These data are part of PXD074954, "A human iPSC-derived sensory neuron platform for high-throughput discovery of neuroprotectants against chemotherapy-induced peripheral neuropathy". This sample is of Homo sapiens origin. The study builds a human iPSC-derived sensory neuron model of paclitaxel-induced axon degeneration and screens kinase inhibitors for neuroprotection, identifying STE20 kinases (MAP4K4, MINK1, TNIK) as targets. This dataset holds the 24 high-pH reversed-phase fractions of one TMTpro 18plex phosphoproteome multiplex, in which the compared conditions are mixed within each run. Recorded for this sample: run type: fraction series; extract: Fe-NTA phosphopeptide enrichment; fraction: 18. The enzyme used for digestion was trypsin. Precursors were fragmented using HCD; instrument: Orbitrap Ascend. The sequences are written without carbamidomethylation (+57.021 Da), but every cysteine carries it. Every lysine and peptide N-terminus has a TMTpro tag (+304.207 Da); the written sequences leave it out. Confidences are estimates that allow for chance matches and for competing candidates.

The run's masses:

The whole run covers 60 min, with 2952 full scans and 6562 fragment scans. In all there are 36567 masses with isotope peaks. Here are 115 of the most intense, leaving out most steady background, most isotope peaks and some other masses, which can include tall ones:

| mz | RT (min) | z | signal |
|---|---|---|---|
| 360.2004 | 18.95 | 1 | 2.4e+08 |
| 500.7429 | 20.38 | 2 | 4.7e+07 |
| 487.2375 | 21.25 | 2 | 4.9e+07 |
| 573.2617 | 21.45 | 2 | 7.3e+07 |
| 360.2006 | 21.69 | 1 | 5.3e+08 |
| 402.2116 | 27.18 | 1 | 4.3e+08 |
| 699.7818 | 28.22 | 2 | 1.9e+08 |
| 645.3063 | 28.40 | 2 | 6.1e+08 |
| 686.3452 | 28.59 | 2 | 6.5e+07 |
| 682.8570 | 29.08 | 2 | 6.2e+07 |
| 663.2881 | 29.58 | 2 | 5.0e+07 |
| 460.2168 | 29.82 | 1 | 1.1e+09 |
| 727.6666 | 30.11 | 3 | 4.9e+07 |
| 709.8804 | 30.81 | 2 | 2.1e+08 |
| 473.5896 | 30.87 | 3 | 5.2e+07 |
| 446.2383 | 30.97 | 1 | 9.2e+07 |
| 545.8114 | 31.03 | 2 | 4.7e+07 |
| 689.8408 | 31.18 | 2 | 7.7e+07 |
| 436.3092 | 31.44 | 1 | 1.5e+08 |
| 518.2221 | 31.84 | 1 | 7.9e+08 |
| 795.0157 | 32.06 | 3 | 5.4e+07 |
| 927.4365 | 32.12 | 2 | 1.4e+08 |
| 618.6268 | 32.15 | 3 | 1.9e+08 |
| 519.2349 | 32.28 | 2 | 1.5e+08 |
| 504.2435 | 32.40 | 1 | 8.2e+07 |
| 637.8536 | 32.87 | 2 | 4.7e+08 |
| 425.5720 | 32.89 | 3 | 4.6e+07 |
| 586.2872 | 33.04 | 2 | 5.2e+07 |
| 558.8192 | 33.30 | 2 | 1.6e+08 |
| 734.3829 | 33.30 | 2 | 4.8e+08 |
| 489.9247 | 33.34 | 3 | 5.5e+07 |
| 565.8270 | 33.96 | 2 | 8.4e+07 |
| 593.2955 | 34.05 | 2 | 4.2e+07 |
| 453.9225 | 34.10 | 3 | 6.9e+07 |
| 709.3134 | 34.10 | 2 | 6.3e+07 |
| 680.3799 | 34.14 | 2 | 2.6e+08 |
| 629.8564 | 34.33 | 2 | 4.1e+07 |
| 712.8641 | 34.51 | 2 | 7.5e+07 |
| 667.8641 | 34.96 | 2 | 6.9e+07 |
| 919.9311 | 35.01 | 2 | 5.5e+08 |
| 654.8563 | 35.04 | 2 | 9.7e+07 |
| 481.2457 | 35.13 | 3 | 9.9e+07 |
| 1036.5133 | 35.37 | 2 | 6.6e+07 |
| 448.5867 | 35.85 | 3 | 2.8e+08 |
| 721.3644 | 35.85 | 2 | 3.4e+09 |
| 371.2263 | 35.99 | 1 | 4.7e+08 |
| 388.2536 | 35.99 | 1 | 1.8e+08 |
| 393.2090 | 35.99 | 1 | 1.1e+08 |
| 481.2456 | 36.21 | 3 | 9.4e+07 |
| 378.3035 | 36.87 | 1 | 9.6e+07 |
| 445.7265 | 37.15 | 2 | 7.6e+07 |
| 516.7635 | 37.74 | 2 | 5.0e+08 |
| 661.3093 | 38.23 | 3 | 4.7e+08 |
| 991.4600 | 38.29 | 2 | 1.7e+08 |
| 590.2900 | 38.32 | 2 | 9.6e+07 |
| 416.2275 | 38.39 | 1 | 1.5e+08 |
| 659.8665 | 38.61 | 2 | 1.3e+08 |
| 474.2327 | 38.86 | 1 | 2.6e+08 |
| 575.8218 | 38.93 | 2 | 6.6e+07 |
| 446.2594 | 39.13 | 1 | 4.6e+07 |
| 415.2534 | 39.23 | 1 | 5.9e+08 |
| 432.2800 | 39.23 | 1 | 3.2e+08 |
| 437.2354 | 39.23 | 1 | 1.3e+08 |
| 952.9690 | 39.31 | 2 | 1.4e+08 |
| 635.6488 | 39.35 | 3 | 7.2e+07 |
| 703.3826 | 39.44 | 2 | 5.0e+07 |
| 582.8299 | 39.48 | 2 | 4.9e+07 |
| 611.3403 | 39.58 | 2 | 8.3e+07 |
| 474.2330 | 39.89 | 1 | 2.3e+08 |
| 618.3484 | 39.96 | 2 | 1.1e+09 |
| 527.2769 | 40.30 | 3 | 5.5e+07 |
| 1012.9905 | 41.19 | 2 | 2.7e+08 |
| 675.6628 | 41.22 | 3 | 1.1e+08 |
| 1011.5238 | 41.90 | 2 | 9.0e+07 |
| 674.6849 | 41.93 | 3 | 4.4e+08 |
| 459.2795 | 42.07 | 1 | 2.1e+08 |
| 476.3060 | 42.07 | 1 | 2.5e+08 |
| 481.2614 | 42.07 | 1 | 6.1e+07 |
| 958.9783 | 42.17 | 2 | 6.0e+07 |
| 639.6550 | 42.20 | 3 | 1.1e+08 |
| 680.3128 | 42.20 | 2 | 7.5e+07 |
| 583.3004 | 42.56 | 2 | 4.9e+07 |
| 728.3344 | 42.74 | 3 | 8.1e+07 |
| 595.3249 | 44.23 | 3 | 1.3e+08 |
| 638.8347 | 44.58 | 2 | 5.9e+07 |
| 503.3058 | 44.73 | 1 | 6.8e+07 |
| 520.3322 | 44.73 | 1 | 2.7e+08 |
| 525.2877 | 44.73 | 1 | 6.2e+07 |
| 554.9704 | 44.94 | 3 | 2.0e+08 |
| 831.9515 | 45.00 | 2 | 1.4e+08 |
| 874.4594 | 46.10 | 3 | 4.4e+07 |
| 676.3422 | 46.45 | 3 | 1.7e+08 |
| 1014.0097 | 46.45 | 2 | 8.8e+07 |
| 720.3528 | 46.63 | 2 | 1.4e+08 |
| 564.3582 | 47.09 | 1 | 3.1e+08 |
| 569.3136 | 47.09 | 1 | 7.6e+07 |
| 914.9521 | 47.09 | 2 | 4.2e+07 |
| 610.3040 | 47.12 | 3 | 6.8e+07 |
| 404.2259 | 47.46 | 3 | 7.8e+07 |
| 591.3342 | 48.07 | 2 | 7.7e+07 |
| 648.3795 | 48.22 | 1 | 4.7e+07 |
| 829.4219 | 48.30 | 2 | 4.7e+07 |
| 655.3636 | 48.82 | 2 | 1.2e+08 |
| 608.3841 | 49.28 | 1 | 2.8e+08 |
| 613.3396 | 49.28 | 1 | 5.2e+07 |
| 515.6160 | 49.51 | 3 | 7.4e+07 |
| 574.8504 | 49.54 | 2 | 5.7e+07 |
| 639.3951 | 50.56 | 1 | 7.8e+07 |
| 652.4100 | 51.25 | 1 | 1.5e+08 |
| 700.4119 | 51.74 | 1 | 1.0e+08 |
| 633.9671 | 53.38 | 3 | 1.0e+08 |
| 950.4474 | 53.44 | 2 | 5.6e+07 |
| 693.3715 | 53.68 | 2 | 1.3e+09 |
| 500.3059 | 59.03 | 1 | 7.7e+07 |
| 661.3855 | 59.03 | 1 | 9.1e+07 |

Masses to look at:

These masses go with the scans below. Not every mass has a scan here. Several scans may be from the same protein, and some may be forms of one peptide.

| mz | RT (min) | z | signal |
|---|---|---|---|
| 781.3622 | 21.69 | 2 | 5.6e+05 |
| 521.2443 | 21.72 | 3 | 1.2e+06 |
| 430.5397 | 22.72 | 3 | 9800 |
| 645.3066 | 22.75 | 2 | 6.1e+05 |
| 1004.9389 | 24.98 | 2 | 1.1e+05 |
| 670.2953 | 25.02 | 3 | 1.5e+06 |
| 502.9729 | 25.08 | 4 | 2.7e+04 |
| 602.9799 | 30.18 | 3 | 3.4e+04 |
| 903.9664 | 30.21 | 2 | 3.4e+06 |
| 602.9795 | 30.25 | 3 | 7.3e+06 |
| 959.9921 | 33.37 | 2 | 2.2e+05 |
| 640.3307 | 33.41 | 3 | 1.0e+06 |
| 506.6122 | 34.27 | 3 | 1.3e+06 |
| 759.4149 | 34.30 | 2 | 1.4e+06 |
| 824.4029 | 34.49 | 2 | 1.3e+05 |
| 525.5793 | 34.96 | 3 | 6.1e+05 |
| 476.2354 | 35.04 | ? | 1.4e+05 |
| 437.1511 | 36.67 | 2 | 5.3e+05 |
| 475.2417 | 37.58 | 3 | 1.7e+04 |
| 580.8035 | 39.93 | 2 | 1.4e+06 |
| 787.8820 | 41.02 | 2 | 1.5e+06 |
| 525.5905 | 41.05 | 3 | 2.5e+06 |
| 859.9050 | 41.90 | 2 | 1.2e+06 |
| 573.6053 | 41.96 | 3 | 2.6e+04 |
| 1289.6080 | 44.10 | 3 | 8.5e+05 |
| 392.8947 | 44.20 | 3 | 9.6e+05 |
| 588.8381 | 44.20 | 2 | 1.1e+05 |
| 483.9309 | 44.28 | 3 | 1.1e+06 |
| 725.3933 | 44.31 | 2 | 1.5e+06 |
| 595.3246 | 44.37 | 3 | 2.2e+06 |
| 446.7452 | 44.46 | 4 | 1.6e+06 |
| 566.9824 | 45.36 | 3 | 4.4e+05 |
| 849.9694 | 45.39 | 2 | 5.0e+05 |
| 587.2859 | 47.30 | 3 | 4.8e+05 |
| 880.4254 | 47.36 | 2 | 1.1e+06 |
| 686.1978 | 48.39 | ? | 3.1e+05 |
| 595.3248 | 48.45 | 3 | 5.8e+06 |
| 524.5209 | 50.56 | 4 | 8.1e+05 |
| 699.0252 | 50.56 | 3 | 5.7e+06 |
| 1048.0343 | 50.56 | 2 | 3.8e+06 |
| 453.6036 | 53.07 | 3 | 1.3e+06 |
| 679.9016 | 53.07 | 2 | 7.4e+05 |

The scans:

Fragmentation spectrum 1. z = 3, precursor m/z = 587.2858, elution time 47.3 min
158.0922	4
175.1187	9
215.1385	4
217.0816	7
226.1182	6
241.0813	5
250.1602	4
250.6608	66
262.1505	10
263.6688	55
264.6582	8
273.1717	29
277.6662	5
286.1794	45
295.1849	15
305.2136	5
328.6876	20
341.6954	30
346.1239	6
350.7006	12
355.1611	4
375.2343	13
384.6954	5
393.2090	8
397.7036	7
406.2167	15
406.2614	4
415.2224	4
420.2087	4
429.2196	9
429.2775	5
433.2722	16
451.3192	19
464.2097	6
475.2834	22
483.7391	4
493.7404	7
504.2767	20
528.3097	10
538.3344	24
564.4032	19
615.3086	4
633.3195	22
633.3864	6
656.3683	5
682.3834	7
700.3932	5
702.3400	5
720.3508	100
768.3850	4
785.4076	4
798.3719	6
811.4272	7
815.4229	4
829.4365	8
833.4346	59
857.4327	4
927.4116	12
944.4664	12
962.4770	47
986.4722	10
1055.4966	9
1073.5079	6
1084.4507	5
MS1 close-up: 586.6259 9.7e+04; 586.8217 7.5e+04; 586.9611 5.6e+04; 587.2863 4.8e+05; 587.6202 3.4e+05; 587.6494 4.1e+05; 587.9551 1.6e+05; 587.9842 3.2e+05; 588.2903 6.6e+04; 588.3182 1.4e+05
Identified fragments: 720.3508 = y6 | 833.4346 = y7 | 962.4770 = y8 | 633.3195 = y5 | 475.2834 = b2-H3PO4 | 504.2767 = y4 | 375.2343 = y3 | 944.4664 = y8-H2O | 927.4116 = b5 | 262.1505 = y2 | 175.1187 = y1 | 829.4365 = b5-H3PO4 | 217.0816 = int(SE) | 798.3719 = b4 | 346.1239 = int(SEE) | 1073.5079 = y9-NH3 | 226.1182 = int(PQ) | 305.2136 = tag ion | 702.3400 = y6-H2O | 700.3932 = b4-H3PO4 | 815.4229 = y7-H2O | 615.3086 = y5-H2O | 406.2614 = b1 | 355.1611 = int(PQE) | 158.0922 = y1-NH3
Sequence: TS[+79.9663]PQELSEELSR [high, 99%]

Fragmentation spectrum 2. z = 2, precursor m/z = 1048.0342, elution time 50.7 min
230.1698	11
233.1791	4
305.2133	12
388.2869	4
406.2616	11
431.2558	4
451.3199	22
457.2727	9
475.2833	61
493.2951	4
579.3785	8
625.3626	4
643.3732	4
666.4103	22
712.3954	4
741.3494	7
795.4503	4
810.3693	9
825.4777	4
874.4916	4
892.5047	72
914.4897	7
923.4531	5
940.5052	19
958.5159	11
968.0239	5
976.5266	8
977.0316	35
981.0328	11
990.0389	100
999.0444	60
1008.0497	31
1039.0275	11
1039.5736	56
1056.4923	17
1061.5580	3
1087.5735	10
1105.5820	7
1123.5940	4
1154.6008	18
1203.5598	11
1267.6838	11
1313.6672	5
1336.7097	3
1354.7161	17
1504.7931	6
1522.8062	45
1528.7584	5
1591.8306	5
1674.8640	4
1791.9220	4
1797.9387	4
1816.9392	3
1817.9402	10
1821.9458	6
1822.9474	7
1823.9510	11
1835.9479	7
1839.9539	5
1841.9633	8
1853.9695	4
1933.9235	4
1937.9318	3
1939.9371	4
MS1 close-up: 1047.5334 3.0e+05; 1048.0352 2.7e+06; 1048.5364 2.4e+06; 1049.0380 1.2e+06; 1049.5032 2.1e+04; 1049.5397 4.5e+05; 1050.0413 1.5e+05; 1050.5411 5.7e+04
Identified fragments: 892.5047 = y5 | 475.2833 = b2-H3PO4 | 999.0444 = precursor-H3PO4 2+ | 1039.5736 = y6 | 1522.8062 = y11 | 666.4103 = y3 | 451.3199 = y1 | 1154.6008 = y7 | 1056.4923 = b7 | 1354.7161 = y9 | 305.2133 = tag ion | 958.5159 = b7-H3PO4 | 1039.0275 = precursor-H2O 2+ | 1267.6838 = y8 | 1203.5598 = b8 | 406.2616 = b1 | 810.3693 = b5-H2O | 579.3785 = y2 | 1105.5820 = b8-H3PO4 | 741.3494 = b4 | 1504.7931 = y11-H2O | 1591.8306 = y12-H3PO4 | 923.4531 = b6-H2O | 795.4503 = y4 | 874.4916 = y5-H2O | 643.3732 = b4-H3PO4 | 1336.7097 = y9-H2O
Sequence: TS[+79.9663]PASLDFPESQK [high, 99%]

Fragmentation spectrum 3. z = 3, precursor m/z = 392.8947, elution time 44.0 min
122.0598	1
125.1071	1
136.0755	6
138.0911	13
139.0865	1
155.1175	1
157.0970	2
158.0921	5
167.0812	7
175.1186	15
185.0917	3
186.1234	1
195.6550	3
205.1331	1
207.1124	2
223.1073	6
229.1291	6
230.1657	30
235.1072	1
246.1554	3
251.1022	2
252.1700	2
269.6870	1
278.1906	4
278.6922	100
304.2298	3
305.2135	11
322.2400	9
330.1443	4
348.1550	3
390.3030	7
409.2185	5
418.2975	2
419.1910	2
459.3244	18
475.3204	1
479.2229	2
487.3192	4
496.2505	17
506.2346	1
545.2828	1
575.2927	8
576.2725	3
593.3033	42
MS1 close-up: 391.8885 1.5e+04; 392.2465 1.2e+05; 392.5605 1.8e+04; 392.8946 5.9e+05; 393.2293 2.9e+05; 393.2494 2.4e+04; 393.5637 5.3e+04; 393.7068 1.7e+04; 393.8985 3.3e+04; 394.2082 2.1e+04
Identified fragments: 593.3033 = y5 | 459.3244 = a2 | 496.2505 = y4 | 175.1186 = y1 | 305.2135 = tag ion | 575.2927 = y5-H2O | 390.3030 = a1 | 229.1291 = y2-NH3 | 136.0755 = imm. Y | 158.0921 = y1-NH3 | 409.2185 = y3 | 487.3192 = b2 | 330.1443 = int(PSY-H2O) | 576.2725 = y5-NH3 | 246.1554 = y2 | 348.1550 = int(PSY) | 418.2975 = b1 | 479.2229 = y4-NH3 | 419.1910 = int(PSYA)
Sequence: IS[-18.0106]PPSYAR [fairly high, 90%]

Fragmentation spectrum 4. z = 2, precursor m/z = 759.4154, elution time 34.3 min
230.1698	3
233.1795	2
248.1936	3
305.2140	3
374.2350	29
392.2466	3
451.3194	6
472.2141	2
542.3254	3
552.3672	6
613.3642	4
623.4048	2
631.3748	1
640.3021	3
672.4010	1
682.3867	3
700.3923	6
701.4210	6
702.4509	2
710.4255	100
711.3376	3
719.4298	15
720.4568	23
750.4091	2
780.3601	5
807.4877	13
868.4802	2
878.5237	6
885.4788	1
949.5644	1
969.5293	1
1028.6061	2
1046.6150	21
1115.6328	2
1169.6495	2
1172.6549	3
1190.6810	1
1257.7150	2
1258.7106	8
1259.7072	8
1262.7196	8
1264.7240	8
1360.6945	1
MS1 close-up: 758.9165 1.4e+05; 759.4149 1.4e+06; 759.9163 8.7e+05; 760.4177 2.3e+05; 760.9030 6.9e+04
Identified fragments: 710.4255 = precursor-H3PO4 2+ | 720.4568 = y4 | 1046.6150 = y8 | 807.4877 = y5 | 878.5237 = y6 | 700.3923 = b5-H3PO4 | 451.3194 = y1 | 552.3672 = y2 | 780.3601 = b5-H2O | 613.3642 = b4-H3PO4 | 711.3376 = b4 | 305.2140 = tag ion | 542.3254 = b3-H3PO4 | 640.3021 = b3 | 868.4802 = b7-H3PO4 | 1028.6061 = y8-H2O | 750.4091 = precursor-H2O 2+ | 623.4048 = y3 | 472.2141 = b1 | 702.4509 = y4-H2O | 949.5644 = y7 | 969.5293 = b8-H3PO4
Sequence: S[+79.9663]PAASPATK [high, 99%]

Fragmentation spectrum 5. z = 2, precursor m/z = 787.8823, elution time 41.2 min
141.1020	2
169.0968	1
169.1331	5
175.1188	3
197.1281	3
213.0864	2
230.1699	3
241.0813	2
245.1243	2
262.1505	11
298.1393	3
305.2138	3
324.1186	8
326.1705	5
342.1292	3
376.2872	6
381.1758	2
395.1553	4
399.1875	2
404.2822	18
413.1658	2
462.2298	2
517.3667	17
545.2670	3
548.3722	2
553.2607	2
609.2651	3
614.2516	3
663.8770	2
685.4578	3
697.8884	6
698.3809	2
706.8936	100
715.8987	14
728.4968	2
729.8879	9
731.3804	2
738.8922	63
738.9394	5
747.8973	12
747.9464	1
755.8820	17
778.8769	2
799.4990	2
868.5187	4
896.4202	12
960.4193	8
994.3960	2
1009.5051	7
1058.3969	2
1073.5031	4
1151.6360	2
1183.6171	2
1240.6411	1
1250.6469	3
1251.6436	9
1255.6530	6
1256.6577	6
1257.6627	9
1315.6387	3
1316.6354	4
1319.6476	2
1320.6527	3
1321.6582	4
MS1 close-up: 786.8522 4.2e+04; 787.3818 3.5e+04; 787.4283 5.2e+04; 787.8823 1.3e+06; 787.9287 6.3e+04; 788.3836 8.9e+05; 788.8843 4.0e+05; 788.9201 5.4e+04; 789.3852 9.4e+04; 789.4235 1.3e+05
Identified fragments: 738.8922 = precursor-H3PO4 2+ | 404.2822 = b1 | 517.3667 = b2 | 755.8820 = precursor-CH4SO 2+ | 262.1505 = y2 | 960.4193 = y9-H3PO4 | 376.2872 = a1 | 1073.5031 = y10-H3PO4 | 868.5187 = b6-H3PO4 | 175.1188 = y1 | 305.2138 = tag ion | 545.2670 = y5-CH4SO | 685.4578 = b4 | 609.2651 = y5 | 778.8769 = precursor-H2O 2+ | 799.4990 = b5 | 994.3960 = y9-CH4SO | 1058.3969 = y9 | 462.2298 = y4 | 245.1243 = y2-NH3
Sequence: VLPANS[+79.9663]M[+15.9949]AESR [high, 99%]

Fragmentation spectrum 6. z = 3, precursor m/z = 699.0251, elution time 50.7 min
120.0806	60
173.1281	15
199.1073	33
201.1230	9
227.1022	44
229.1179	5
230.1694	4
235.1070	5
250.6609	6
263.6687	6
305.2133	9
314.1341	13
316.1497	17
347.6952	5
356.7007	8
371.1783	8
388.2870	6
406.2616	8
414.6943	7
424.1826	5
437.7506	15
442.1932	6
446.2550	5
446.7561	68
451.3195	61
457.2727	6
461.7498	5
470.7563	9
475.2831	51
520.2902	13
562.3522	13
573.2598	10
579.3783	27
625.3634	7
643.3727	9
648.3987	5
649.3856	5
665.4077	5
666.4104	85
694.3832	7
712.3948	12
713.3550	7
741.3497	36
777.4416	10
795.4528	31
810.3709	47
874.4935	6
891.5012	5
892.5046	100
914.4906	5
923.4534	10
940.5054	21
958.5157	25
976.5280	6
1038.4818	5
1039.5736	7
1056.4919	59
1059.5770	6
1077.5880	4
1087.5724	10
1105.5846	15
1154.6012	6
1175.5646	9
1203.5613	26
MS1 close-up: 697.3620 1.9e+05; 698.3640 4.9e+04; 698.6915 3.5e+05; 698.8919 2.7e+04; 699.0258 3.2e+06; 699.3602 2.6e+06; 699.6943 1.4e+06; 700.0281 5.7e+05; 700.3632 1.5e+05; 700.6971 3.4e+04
Same neutral mass as scan 2, at another charge and at about the same time. Recurring here: that scan's b8, y1, y2, y3, y4, y5, y6 and y7.
Identified fragments: 892.5046 = y5 | 666.4104 = y3 | 446.7561 = y5 2+ | 451.3195 = y1 | 120.0806 = imm. F | 1056.4919 = b7 | 475.2831 = b2-H3PO4 | 810.3709 = b5-H2O | 227.1022 = int(PE) | 741.3497 = b4 | 199.1073 = int(PE-CO) | 795.4528 = y4 | 579.3783 = y2 | 1203.5613 = b8 | 958.5157 = b7-H3PO4 | 316.1497 = int(SLD) | 1105.5846 = b8-H3PO4 | 437.7506 = y5-H2O 2+ | 173.1281 = int(SL-CO) | 314.1341 = int(PES) | 520.2902 = y6 2+ | 562.3522 = y2-NH3 | 573.2598 = b2 | 777.4416 = y4-H2O | 923.4534 = b6-H2O | 643.3727 = b4-H3PO4 | 1175.5646 = a8 | 201.1230 = int(SL) | 305.2133 = tag ion | 406.2616 = b1 | 1039.5736 = y6 | 713.3550 = a4 | 874.4935 = y5-H2O | 442.1932 = int(PESQ) | 1154.6012 = y7 | 1038.4818 = b7-H2O | 648.3987 = y3-H2O | 229.1179 = int(LD) | 649.3856 = y3-NH3
Sequence: TS[+79.9663]PASLDFPESQK [high, 98%]

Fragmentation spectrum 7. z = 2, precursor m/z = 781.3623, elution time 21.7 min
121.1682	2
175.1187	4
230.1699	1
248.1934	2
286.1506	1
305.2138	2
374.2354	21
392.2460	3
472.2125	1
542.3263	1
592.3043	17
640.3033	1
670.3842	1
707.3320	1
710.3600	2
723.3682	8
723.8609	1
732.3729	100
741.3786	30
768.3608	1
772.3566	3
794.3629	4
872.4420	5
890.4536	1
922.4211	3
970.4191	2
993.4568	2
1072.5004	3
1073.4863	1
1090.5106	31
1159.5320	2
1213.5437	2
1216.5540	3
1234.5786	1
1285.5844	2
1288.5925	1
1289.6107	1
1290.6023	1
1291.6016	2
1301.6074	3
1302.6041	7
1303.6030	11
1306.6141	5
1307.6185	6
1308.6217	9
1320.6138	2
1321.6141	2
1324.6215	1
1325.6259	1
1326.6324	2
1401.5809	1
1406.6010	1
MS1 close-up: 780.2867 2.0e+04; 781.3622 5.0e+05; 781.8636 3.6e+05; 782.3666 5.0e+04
Identified fragments: 732.3729 = precursor-H3PO4 2+ | 1090.5106 = y10 | 592.3043 = y5 | 872.4420 = b6-H3PO4 | 175.1187 = y1 | 794.3629 = y7 | 772.3566 = precursor-H2O 2+ | 922.4211 = y8 | 1072.5004 = y10-H2O | 993.4568 = y9 | 970.4191 = b6 | 305.2138 = tag ion | 670.3842 = b4-H3PO4 | 707.3320 = y6 | 542.3263 = b3-H3PO4 | 768.3608 = b4 | 286.1506 = y2-NH3 | 1073.4863 = y10-NH3 | 640.3033 = b3 | 472.2125 = b1
Sequence: S[+79.9663]PAQSDSTTQR [high, 99%]

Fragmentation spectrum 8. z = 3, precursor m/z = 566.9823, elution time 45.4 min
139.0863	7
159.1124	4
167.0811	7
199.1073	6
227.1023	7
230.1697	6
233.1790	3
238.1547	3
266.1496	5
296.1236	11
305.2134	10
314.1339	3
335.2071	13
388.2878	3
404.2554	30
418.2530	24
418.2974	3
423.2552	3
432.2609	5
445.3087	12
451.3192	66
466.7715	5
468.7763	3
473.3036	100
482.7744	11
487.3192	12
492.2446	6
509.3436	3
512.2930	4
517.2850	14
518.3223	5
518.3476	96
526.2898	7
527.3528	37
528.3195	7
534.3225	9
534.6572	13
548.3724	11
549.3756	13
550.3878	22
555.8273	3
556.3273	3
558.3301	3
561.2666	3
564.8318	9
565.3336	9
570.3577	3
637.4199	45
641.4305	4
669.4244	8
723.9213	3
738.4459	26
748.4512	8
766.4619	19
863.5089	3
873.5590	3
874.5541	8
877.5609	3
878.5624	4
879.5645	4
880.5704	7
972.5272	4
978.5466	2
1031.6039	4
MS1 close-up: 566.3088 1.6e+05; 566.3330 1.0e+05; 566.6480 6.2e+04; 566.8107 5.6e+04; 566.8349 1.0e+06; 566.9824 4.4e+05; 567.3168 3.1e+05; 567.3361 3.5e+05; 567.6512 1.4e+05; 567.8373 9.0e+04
Identified fragments: 473.3036 = b2 | 451.3192 = y1 | 637.4199 = y3 | 738.4459 = b5-H3PO4 | 550.3878 = y2 | 766.4619 = y4 | 534.6572 = precursor-H3PO4 3+ isotope | 445.3087 = a2 | 296.1236 = int(PES-H2O) | 305.2134 = tag ion | 565.3336 = y8-H3PO4 2+ isotope | 534.3225 = precursor-H3PO4 3+ | 564.8318 = y8-H3PO4 2+ | 669.4244 = b4 | 748.4512 = y4-H2O | 227.1023 = int(PE) | 199.1073 = int(PE-CO) | 432.2609 = y5 2+ | 466.7715 = y6-H3PO4 2+ | 641.4305 = a4 | 1031.6039 = y7-H3PO4 | 314.1339 = int(PES) | 423.2552 = y5-H2O 2+ | 570.3577 = b3 | 863.5089 = y5
Sequence: PAPVS[+79.9663]PESVK [high, 99%]

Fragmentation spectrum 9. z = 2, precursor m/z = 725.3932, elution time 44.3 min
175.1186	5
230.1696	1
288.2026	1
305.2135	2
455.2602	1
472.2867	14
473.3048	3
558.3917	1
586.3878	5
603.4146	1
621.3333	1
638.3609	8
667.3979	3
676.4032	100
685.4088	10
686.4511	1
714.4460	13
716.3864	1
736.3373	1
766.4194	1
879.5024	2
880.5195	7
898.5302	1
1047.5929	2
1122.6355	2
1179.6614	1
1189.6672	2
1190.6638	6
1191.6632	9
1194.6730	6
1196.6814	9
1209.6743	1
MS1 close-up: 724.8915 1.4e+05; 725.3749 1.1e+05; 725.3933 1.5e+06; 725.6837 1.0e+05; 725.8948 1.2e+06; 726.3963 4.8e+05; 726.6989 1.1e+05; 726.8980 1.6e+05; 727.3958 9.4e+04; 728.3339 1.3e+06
Identified fragments: 676.4032 = precursor-H3PO4 2+ | 472.2867 = y4 | 714.4460 = b4 | 638.3609 = y6-H3PO4 | 880.5195 = b6-H3PO4 | 586.3878 = b3 | 175.1186 = y1 | 473.3048 = b2 | 305.2135 = tag ion | 879.5024 = y8-H3PO4 | 736.3373 = y6 | 686.4511 = a4 | 766.4194 = y7-H3PO4 | 288.2026 = y2 | 716.3864 = precursor-H2O 2+ | 455.2602 = y4-NH3 | 558.3917 = a3
Sequence: PALQPS[+79.9663]PSIR [high, 98%]

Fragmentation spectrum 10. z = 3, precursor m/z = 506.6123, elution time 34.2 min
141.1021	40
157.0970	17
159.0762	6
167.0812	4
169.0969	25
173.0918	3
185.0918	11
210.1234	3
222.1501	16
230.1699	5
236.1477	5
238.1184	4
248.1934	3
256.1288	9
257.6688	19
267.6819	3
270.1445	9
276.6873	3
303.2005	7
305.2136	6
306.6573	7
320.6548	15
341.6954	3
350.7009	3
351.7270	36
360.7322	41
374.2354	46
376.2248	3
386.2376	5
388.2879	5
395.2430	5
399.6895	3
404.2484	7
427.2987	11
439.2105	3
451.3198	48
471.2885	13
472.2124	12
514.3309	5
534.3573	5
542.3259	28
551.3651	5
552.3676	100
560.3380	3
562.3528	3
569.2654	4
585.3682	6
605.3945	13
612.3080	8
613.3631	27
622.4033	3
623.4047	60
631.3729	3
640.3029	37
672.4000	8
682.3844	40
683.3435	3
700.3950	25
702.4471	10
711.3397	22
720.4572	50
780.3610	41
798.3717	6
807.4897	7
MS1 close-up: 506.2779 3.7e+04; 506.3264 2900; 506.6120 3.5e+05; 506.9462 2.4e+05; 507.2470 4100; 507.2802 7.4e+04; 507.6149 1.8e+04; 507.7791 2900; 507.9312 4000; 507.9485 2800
Same neutral mass as scan 4, in a different charge state and at about the same time. Recurring here: scan 4's b1, b3, b4, y1, y2, y3, y4 and y5.
Identified fragments: 552.3676 = y2 | 623.4047 = y3 | 720.4572 = y4 | 451.3198 = y1 | 780.3610 = b5-H2O | 360.7322 = y4 2+ | 141.1021 = int(PA-CO) | 640.3029 = b3 | 351.7270 = y4-H2O 2+ | 542.3259 = b3-H3PO4 | 613.3631 = b4-H3PO4 | 169.0969 = int(PA) | 700.3950 = b5-H3PO4 | 711.3397 = b4 | 157.0970 = int(SP-CO) | 605.3945 = y3-H2O | 471.2885 = b2-H3PO4 | 472.2124 = b1 | 185.0918 = int(SP) | 702.4471 = y4-H2O | 256.1288 = int(ASP) | 270.1445 = int(PAT) | 612.3080 = a3 | 303.2005 = y3-H2O 2+ | 807.4897 = y5 | 404.2484 = y5 2+ | 159.0762 = int(AS) | 798.3717 = b5 | 305.2136 = tag ion | 395.2430 = y5-H2O 2+ | 534.3573 = y2-H2O | 569.2654 = b2 | 238.1184 = int(ASP-H2O) | 167.0812 = int(SP-H2O) | 276.6873 = y2 2+ | 267.6819 = y2-H2O 2+ | 683.3435 = a4 | 173.0918 = int(AT)
Sequence: S[+79.9663]PAASPATK [high, 99%]

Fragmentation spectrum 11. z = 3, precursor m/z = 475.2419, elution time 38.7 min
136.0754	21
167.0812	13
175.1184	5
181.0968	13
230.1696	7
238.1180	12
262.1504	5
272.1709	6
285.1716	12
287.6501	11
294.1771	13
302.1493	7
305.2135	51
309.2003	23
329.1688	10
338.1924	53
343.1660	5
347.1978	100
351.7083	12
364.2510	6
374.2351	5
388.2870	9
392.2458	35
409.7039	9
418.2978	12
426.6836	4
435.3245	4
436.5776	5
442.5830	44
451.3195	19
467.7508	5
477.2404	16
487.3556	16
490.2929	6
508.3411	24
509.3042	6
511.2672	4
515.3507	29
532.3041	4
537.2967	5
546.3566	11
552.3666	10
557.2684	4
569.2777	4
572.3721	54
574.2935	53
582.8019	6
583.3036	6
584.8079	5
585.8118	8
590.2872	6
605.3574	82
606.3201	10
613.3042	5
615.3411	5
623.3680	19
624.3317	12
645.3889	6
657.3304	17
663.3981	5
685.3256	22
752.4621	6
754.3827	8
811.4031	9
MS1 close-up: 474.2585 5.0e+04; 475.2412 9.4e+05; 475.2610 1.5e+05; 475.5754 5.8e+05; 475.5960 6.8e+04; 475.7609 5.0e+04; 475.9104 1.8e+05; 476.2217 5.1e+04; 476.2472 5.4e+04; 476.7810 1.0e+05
Identified fragments: 572.3721 = b3 | 574.2935 = y5 | 305.2135 = tag ion | 442.5830 = precursor-H3PO4 3+ | 515.3507 = b2 | 657.3304 = y6-H3PO4 | 487.3556 = a2 | 477.2404 = y4 | 287.6501 = y5 2+ | 329.1688 = y6-H3PO4 2+ | 811.4031 = y8-H3PO4 | 754.3827 = y7-H3PO4 | 752.4621 = b5-H3PO4 | 175.1184 = y1 | 262.1504 = y2 | 557.2684 = y5-NH3 | 426.6836 = y7 2+
Sequence: PLGPT[+79.9663]PSQSR [fairly high, 90%]

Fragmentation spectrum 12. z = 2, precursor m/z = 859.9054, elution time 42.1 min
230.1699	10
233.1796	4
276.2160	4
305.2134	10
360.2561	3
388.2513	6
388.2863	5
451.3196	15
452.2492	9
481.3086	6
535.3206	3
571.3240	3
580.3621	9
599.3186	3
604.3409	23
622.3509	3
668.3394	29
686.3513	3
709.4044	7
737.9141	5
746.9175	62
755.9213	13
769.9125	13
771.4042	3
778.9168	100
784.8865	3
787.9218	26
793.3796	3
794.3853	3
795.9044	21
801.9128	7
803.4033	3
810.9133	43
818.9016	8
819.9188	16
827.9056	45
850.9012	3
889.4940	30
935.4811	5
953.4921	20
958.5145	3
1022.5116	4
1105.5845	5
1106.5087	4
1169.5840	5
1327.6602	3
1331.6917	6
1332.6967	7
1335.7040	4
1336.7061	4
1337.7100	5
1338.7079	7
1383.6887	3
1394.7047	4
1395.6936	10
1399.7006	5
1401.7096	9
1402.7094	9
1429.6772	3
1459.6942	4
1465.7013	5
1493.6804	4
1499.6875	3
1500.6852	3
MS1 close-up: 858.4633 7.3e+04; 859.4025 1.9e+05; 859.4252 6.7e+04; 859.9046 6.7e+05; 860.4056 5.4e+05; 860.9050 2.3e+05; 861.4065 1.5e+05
Identified fragments: 827.9056 = precursor-CH4SO 2+ | 810.9133 = precursor-H3PO4 2+ | 889.4940 = y5-CH4SO | 668.3394 = b3-H3PO4 | 953.4921 = y5 | 451.3196 = y1 | 305.2134 = tag ion | 452.2492 = b1 | 580.3621 = y2 | 709.4044 = y3 | 1169.5840 = y7-H3PO4 | 935.4811 = y5-H2O | 1022.5116 = y6-H3PO4 | 571.3240 = a2 | 535.3206 = b2-CH4SO | 850.9012 = precursor-H2O 2+ | 599.3186 = b2
Sequence: M[+15.9949]FS[+79.9663]PM[+15.9949]EEK [high, 99%]

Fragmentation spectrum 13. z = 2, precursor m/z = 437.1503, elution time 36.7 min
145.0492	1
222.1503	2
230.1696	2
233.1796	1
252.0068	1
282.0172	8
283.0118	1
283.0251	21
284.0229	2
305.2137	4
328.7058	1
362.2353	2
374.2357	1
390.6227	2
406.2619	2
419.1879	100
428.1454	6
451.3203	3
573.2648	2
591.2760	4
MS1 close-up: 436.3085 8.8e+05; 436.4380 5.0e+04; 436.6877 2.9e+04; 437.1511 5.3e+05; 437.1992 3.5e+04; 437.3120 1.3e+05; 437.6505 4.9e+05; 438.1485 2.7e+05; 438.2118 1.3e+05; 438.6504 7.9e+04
Identified fragments: no ion series assigned
Sequence: no peptide assigned

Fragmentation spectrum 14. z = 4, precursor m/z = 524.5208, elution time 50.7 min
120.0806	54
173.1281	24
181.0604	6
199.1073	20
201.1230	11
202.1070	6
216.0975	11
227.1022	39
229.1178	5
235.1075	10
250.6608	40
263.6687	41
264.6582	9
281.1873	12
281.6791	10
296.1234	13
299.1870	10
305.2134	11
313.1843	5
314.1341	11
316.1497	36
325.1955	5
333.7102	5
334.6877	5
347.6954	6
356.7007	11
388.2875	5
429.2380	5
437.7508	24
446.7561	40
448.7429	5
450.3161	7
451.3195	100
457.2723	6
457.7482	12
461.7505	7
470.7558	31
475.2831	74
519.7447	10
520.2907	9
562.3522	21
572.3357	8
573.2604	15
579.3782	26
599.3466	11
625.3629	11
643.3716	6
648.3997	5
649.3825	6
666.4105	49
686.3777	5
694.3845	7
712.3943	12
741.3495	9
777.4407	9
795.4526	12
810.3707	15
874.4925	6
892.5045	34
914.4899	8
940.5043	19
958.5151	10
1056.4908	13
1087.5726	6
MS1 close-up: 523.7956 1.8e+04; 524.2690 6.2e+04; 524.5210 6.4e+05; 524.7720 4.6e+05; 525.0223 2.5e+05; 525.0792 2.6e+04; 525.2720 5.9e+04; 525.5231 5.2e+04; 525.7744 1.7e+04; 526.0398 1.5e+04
Same neutral mass as scan 2, at another charge and at about the same time. Shared peaks include that scan's b4, b7, y1, y2, y3, y4 and y5.
Identified fragments: 451.3195 = y1 | 475.2831 = b2-H3PO4 | 120.0806 = imm. F | 666.4105 = y3 | 446.7561 = y5 2+ | 227.1022 = int(PE) | 316.1497 = int(SLD) | 892.5045 = y5 | 579.3782 = y2 | 173.1281 = int(SL-CO) | 437.7508 = y5-H2O 2+ | 562.3522 = y2-NH3 | 199.1073 = int(PE-CO) | 810.3707 = b5-H2O | 573.2604 = b2 | 296.1234 = int(PES-H2O) | 1056.4908 = b7 | 795.4526 = y4 | 305.2134 = tag ion | 314.1341 = int(PES) | 216.0975 = int(SQ) | 201.1230 = int(SL) | 958.5151 = b7-H3PO4 | 281.6791 = y2-NH3 2+ | 777.4407 = y4-H2O | 741.3495 = b4 | 520.2907 = y6 2+ | 572.3357 = b3-H3PO4 | 874.4925 = y5-H2O | 643.3716 = b4-H3PO4 | 649.3825 = y3-NH3 | 648.3997 = y3-H2O | 325.1955 = y3-NH3 2+ | 333.7102 = y3 2+ | 229.1178 = int(LD)
Sequence: TS[+79.9663]PASLDFPESQK [fairly high, 90%]; or T[+79.9663]SPASLDFPESQK [very low, 10%]

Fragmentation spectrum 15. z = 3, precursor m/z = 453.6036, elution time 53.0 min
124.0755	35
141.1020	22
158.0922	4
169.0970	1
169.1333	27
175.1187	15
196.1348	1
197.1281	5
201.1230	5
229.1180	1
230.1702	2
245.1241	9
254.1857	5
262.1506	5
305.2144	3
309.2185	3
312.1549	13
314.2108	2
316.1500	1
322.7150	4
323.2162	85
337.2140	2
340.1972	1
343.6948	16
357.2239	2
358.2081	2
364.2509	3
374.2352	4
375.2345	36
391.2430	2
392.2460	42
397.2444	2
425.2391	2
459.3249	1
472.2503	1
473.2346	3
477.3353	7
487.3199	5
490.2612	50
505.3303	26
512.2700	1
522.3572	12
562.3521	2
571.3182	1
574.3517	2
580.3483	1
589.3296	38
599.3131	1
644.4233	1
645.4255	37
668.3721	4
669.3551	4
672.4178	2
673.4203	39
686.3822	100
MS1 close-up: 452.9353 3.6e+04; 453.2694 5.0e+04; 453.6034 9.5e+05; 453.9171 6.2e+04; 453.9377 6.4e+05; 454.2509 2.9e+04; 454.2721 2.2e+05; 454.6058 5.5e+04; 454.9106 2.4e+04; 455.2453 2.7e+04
Identified fragments: 686.3822 = y6 | 490.2612 = y4 | 392.2460 = b1 | 673.4203 = b4 | 589.3296 = y5 | 645.4255 = a4 | 375.2345 = y3 | 169.1333 = int(VP-CO) | 505.3303 = b2 | 141.1020 = int(S[-18.0106]V-CO) | 343.6948 = y6 2+ | 175.1187 = y1 | 312.1549 = int(PVD) | 245.1241 = y2-NH3 | 477.3353 = a2 | 197.1281 = int(VP) | 262.1506 = y2 | 201.1230 = int(LS) | 487.3199 = b2-H2O | 158.0922 = y1-NH3 | 669.3551 = y6-NH3 | 668.3721 = y6-H2O | 305.2144 = tag ion | 473.2346 = y4-NH3 | 364.2509 = a1 | 358.2081 = y3-NH3 | 425.2391 = int(PVDL) | 574.3517 = b3 | 357.2239 = y3-H2O | 169.0970 = int(S[-18.0106]V) | 472.2503 = y4-H2O | 229.1180 = int(DL) | 316.1500 = int(DLS) | 512.2700 = int(PVDLS) | 571.3182 = y5-H2O
Sequence: SLS[-18.0106]VPVDLSR [fairly high, 90%]

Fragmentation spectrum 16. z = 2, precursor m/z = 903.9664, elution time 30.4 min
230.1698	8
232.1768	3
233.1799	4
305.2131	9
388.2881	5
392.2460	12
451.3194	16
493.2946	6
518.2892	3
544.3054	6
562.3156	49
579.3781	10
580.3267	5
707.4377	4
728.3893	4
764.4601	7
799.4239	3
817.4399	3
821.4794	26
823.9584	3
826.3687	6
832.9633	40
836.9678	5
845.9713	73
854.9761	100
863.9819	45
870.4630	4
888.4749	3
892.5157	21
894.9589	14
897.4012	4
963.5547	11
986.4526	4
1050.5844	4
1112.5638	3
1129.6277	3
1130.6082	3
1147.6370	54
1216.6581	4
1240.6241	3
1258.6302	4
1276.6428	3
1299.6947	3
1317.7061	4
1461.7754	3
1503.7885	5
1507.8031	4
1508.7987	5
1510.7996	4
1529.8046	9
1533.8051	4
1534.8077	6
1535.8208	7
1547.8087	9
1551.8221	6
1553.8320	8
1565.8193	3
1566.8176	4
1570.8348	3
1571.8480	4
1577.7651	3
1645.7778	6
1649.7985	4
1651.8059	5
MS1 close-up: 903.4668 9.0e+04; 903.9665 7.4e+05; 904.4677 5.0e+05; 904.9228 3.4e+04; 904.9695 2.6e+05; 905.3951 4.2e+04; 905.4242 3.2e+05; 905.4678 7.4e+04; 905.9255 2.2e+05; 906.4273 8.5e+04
Identified fragments: 854.9761 = precursor-H3PO4 2+ | 1147.6370 = y9 | 562.3156 = b3-H3PO4 | 821.4794 = y5 | 892.5157 = y6 | 451.3194 = y1 | 894.9589 = precursor-H2O 2+ | 392.2460 = b1 | 963.5547 = y7 | 579.3781 = y2 | 305.2131 = tag ion | 764.4601 = y4 | 826.3687 = b5-H2O | 493.2946 = b2 | 707.4377 = y3 | 986.4526 = b7 | 1317.7061 = y11-H3PO4 | 1216.6581 = y10-H3PO4 | 1258.6302 = b11-H3PO4 | 1050.5844 = y8 | 897.4012 = b6-H2O | 817.4399 = b6-H3PO4 | 1129.6277 = y9-H2O | 888.4749 = b7-H3PO4 | 1130.6082 = y9-NH3
Sequence: STS[+79.9663]PSAAGGQQK [high, 99%]

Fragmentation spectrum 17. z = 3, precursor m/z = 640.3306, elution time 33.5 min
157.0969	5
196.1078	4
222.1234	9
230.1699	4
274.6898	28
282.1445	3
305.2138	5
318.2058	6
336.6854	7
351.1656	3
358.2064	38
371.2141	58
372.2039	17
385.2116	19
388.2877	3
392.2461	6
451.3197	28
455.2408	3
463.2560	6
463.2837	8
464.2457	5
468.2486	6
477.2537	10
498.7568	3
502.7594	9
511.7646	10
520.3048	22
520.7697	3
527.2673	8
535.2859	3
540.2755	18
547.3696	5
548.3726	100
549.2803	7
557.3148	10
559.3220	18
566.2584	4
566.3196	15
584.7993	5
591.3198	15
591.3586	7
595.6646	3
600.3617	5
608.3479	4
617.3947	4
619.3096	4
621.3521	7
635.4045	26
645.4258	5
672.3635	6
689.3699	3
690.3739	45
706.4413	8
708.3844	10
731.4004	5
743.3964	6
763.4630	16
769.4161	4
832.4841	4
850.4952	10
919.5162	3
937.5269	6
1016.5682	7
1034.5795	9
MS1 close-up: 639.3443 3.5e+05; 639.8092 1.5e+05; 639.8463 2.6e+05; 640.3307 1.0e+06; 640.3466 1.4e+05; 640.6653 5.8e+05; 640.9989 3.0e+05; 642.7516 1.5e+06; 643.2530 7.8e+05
Identified fragments: 548.3726 = y2 | 690.3739 = b5-H3PO4 | 274.6898 = y2 2+ | 451.3197 = y1 | 635.4045 = y3 | 520.3048 = b3 | 763.4630 = y5 | 566.3196 = y9 2+ | 850.4952 = y6 | 557.3148 = y9-H2O 2+ | 1034.5795 = y8 | 463.2837 = b2 | 706.4413 = y4 | 1016.5682 = y8-H2O | 621.3521 = b4 | 318.2058 = y3 2+ | 937.5269 = y7 | 392.2461 = b1 | 305.2138 = tag ion | 832.4841 = y6-H2O | 617.3947 = y3-H2O | 919.5162 = y7-H2O | 282.1445 = int(PPS)
Sequence: SAGTS[+79.9663]PPSSGASPK [high, 98%]

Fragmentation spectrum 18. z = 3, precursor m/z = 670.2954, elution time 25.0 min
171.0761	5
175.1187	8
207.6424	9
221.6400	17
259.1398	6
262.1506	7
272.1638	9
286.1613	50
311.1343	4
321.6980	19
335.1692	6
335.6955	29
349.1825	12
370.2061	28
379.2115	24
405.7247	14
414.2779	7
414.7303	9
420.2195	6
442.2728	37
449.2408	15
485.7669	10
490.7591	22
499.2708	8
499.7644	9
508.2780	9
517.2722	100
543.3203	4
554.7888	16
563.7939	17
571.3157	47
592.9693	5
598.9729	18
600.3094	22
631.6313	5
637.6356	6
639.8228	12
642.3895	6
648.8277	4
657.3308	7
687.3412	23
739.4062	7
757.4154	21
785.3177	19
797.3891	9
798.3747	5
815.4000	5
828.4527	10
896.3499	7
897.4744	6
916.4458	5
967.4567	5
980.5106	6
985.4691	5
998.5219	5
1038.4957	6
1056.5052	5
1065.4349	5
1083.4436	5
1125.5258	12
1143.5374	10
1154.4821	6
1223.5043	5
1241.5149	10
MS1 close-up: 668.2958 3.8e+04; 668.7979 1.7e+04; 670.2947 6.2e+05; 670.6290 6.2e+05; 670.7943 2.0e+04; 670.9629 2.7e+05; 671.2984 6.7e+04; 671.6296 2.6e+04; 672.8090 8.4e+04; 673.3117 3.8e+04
Identified fragments: 517.2722 = y5 | 286.1613 = b2 2+ | 571.3157 = b2 | 442.2728 = b1 | 335.6955 = b3 2+ | 370.2061 = b4-H2O 2+ | 379.2115 = b4 2+ | 687.3412 = y7-H3PO4 | 600.3094 = y6-H3PO4 | 757.4154 = b4 | 785.3177 = y7 | 563.7939 = b8-H3PO4 2+ | 221.6400 = b1 2+ | 449.2408 = b6-H3PO4 2+ | 405.7247 = b5-H2O 2+ | 349.1825 = y3 | 828.4527 = b5 | 1241.5149 = y12-H3PO4 | 414.7303 = b5 2+ | 499.7644 = b7-H3PO4 2+ | 175.1187 = y1 | 896.3499 = y8-NH3 | 262.1506 = y2 | 414.2779 = a1 | 739.4062 = b4-H2O | 897.4744 = b6-H3PO4 | 637.6356 = precursor-H3PO4 3+ | 1154.4821 = y11-H3PO4 | 642.3895 = a3 | 420.2195 = y4 | 259.1398 = y5 2+ | 1083.4436 = y10-H3PO4 | 815.4000 = y8-H3PO4 | 998.5219 = b7-H3PO4 | 916.4458 = y9-H3PO4 | 543.3203 = a2
Sequence: HEVSAS[+79.9663]TQST[+79.9663]PASSR [fairly high, 95%]

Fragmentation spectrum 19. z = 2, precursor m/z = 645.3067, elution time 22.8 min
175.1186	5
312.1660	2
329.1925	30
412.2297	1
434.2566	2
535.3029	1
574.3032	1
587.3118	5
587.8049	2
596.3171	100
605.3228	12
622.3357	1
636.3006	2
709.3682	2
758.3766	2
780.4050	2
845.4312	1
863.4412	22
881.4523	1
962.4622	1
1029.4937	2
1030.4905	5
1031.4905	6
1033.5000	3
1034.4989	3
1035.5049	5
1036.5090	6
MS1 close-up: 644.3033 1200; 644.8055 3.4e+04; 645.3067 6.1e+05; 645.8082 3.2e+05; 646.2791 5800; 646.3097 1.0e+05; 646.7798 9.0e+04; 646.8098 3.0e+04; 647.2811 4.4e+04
Identified fragments: 596.3171 = precursor-H3PO4 2+ | 329.1925 = y3 | 863.4412 = b6-H3PO4 | 175.1186 = y1 | 434.2566 = b1 | 758.3766 = y8-H3PO4 | 312.1660 = y3-NH3 | 780.4050 = b5 | 709.3682 = b4 | 636.3006 = precursor-H2O 2+ | 412.2297 = y4-H3PO4 | 622.3357 = b3 | 535.3029 = b2
Sequence: ETSSAT[+79.9663]PGR [high, 99%]

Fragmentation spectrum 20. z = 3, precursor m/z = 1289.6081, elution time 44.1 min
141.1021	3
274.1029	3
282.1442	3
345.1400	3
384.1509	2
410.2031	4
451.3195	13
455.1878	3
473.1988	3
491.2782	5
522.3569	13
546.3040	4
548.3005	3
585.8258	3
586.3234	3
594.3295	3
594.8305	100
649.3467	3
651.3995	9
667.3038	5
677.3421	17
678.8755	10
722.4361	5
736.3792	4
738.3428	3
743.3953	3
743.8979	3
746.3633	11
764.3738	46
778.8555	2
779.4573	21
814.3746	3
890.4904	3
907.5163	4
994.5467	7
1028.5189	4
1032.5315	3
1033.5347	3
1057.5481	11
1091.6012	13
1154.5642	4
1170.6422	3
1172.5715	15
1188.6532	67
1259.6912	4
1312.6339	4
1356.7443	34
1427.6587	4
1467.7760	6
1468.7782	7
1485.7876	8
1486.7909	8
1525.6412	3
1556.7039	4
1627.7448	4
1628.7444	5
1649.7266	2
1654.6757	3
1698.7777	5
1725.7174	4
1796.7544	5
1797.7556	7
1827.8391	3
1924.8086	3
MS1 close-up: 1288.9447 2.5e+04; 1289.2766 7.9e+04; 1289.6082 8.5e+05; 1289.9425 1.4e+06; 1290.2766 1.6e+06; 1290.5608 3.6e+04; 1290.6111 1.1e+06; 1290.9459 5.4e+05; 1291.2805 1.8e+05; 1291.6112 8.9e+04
Identified fragments: no ion series assigned
Sequence: unidentified

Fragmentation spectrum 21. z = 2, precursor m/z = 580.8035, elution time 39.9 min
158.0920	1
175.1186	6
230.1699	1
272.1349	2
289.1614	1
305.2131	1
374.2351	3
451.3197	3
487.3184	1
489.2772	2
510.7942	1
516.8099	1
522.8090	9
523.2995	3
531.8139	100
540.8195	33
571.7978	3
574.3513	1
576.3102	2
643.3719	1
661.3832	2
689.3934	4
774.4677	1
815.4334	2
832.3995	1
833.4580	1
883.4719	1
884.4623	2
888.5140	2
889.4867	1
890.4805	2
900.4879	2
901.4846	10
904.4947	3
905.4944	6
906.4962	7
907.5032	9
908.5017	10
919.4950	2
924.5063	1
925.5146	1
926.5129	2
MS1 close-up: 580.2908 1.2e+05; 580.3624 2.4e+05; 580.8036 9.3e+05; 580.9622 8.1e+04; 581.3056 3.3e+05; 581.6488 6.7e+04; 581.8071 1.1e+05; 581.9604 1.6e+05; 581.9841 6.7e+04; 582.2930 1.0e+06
Identified fragments: 531.8139 = precursor-H3PO4 2+ | 175.1186 = y1 | 689.3934 = y6 | 571.7978 = precursor-H2O 2+ | 272.1349 = y2-NH3 | 661.3832 = b4-H3PO4 | 888.5140 = b6-H3PO4 | 576.3102 = y5 | 489.2772 = y4 | 774.4677 = b5-H3PO4 | 487.3184 = b2-H3PO4 | 158.0920 = y1-NH3 | 574.3513 = b3-H3PO4 | 289.1614 = y2 | 305.2131 = tag ion
Sequence: S[+79.9663]LSSLNR [high, 99%]

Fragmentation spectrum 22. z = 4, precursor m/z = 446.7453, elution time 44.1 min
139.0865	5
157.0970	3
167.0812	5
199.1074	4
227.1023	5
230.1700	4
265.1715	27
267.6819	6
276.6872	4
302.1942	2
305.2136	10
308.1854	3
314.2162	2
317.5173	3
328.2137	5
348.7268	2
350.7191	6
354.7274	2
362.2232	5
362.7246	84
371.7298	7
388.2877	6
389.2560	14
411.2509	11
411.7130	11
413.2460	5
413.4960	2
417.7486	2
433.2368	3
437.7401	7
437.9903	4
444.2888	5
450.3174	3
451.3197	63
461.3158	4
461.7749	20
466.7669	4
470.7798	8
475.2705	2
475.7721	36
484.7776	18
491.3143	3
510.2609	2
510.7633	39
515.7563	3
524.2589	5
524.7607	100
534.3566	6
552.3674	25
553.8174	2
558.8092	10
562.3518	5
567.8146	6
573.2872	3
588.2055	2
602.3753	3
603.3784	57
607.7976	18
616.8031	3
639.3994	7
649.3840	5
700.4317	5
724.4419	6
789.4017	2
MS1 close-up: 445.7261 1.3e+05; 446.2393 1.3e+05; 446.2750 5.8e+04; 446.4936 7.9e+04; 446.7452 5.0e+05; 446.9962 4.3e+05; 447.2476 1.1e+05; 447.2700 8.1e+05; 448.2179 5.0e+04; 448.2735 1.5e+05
Identified fragments: 524.7607 = b6 2+ | 362.7246 = b4-H3PO4 2+ | 451.3197 = y1 | 475.7721 = b6-H3PO4 2+ | 552.3674 = y2 | 607.7976 = b8-H2O 2+ | 411.7130 = b4 2+ | 411.2509 = b5-H3PO4 2+ | 305.2136 = tag ion | 639.3994 = y3 | 267.6819 = y2-H2O 2+ | 724.4419 = b4-H3PO4 | 567.8146 = b8-H3PO4 2+ | 534.3566 = y2-H2O | 328.2137 = b3 2+ | 227.1023 = int(PE) | 276.6872 = y2 2+ | 461.3158 = b1 | 199.1074 = int(PE-CO) | 515.7563 = b6-H2O 2+ | 616.8031 = b8 2+ | 573.2872 = b7 2+ | 588.2055 = int(PPS[+79.9663]PE)
Sequence: RPPS[+79.9663]PEPSTK [high, 99%]

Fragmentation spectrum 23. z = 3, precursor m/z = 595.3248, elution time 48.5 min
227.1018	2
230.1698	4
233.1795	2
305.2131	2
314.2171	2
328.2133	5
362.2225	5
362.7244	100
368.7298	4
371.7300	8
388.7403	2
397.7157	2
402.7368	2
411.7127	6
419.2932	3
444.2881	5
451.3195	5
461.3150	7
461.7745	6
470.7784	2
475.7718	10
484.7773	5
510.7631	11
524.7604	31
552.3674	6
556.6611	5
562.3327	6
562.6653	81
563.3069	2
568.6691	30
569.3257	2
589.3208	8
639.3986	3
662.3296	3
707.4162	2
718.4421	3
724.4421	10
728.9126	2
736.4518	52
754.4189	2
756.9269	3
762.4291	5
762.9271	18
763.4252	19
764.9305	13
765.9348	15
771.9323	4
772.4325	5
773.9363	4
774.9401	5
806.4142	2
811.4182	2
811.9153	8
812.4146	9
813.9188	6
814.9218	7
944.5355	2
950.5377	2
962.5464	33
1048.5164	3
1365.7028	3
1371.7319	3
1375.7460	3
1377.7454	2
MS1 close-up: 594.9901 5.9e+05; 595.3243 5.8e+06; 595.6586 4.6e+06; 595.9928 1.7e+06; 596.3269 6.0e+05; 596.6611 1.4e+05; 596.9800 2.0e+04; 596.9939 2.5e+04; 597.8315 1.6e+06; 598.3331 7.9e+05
The same neutral mass as scan 22, at another charge, but 4 min later. Recurring here: scan 22's b1, b3 2+, b4 2+, b6 2+, y1, y2 and y3.
Identified fragments: 362.7244 = b4-H3PO4 2+ | 562.6653 = precursor-H3PO4 3+ | 736.4518 = y4 | 962.5464 = y6 | 524.7604 = b6 2+ | 724.4421 = b4-H3PO4 | 475.7718 = b6-H3PO4 2+ | 589.3208 = precursor-H2O 3+ | 461.3150 = b1 | 411.7127 = b4 2+ | 552.3674 = y2 | 451.3195 = y1 | 328.2133 = b3 2+ | 368.7298 = y4 2+ | 639.3986 = y3 | 1048.5164 = b6 | 662.3296 = y9 2+ | 718.4421 = y4-H2O | 305.2131 = tag ion | 950.5377 = b6-H3PO4 | 227.1018 = int(PE) | 944.5355 = y6-H2O
Sequence: RPPS[+79.9663]PEPSTK [high, 99%]

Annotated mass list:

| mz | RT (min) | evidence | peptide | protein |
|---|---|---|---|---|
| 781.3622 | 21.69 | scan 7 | S[+79.9663]PAQSDSTTQR | AFF4 |
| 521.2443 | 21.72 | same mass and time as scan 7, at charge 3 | S[+79.9663]PAQSDSTTQR | AFF4 |
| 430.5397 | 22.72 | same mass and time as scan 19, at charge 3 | ETSSAT[+79.9663]PGR | AFF4 |
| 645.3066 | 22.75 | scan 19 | ETSSAT[+79.9663]PGR | AFF4 |
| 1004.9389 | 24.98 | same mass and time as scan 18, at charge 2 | HEVSAS[+79.9663]TQST[+79.9663]PASSR | SPTBN1 |
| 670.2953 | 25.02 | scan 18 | HEVSAS[+79.9663]TQST[+79.9663]PASSR | SPTBN1 |
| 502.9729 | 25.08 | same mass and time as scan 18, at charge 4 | HEVSAS[+79.9663]TQST[+79.9663]PASSR | SPTBN1 |
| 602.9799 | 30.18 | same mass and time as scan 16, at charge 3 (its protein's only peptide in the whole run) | STS[+79.9663]PSAAGGQQK | ZNF800 (rests on one peptide) |
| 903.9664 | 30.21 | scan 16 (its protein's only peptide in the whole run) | STS[+79.9663]PSAAGGQQK | ZNF800 (rests on one peptide) |
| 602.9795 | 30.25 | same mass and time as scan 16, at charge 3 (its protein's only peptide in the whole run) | STS[+79.9663]PSAAGGQQK | ZNF800 (rests on one peptide) |
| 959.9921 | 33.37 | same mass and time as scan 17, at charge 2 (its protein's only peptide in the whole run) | SAGTS[+79.9663]PPSSGASPK | KIF26B (rests on one peptide) |
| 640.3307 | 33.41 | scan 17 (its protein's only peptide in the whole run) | SAGTS[+79.9663]PPSSGASPK | KIF26B (rests on one peptide) |
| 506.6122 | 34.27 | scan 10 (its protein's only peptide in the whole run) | S[+79.9663]PAASPATK | MICALL1 (rests on one peptide) |
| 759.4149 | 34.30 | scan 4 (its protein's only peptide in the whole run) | S[+79.9663]PAASPATK | MICALL1 (rests on one peptide) |
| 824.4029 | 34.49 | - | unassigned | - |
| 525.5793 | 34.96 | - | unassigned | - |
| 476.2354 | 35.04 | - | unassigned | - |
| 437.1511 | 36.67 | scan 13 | unassigned | - |
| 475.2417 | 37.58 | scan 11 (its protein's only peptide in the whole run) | PLGPT[+79.9663]PSQSR | SLC12A2 (rests on one peptide) |
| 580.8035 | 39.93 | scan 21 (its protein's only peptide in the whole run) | S[+79.9663]LSSLNR | MAST2 (or a close relative) (rests on one peptide) |
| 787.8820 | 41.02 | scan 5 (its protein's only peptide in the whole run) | VLPANS[+79.9663]M[+15.9949]AESR | ATP2B4 (rests on one peptide) |
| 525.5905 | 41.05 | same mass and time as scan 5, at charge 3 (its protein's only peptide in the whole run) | VLPANS[+79.9663]M[+15.9949]AESR | ATP2B4 (rests on one peptide) |
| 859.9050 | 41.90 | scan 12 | M[+15.9949]FS[+79.9663]PM[+15.9949]EEK | AFF4 |
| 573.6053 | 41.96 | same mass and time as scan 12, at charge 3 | M[+15.9949]FS[+79.9663]PM[+15.9949]EEK | AFF4 |
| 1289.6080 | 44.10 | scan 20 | unassigned | - |
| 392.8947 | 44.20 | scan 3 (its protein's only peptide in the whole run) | IS[-18.0106]PPSYAR | CLASRP (rests on one peptide) |
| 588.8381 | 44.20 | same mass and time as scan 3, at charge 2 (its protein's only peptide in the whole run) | IS[-18.0106]PPSYAR | CLASRP (rests on one peptide) |
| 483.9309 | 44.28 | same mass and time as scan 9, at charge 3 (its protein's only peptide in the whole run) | PALQPS[+79.9663]PSIR | TBC1D10A (rests on one peptide) |
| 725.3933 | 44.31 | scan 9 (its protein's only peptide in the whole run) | PALQPS[+79.9663]PSIR | TBC1D10A (rests on one peptide) |
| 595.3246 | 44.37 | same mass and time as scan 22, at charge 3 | RPPS[+79.9663]PEPSTK | SPTBN1 |
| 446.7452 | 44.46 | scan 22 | RPPS[+79.9663]PEPSTK | SPTBN1 |
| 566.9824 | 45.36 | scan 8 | PAPVS[+79.9663]PESVK | CHAMP1 |
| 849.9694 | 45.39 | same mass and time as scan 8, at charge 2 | PAPVS[+79.9663]PESVK | CHAMP1 |
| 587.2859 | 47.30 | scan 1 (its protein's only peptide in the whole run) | TS[+79.9663]PQELSEELSR | NEDD4L (rests on one peptide) |
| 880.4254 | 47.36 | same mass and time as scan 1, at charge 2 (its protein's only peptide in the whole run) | TS[+79.9663]PQELSEELSR | NEDD4L (rests on one peptide) |
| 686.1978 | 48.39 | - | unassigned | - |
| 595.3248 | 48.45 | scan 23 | RPPS[+79.9663]PEPSTK | SPTBN1 |
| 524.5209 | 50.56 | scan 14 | TS[+79.9663]PASLDFPESQK (site uncertain) | CHAMP1 |
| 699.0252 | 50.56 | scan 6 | TS[+79.9663]PASLDFPESQK | CHAMP1 |
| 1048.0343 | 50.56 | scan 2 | TS[+79.9663]PASLDFPESQK | CHAMP1 |
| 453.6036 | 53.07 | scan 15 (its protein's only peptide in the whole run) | SLS[-18.0106]VPVDLSR | FAM53C (rests on one peptide) |
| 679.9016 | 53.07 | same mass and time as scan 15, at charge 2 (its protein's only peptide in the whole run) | SLS[-18.0106]VPVDLSR | FAM53C (rests on one peptide) |

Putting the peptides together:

- Scans 2, 6, 8 and 14: 2 peptides of Chromosome alignment-maintaining phosphoprotein 1 (CHAMP1, Q96JM3). These scans cover residues 210-219 and 458-470 of its 812 residues.
- Scans 7, 12 and 19: 3 peptides of AF4/FMR2 family member 4 (AFF4, Q9UHB7). These scans cover residues 523-531, 549-559 and 692-699 of its 1163 residues.
- Scans 18, 22 and 23: 2 peptides of Spectrin beta chain, non-erythrocytic 1 (SPTBN1, Q01082). These scans cover residues 2099-2108 and 2311-2325 of its 2364 residues.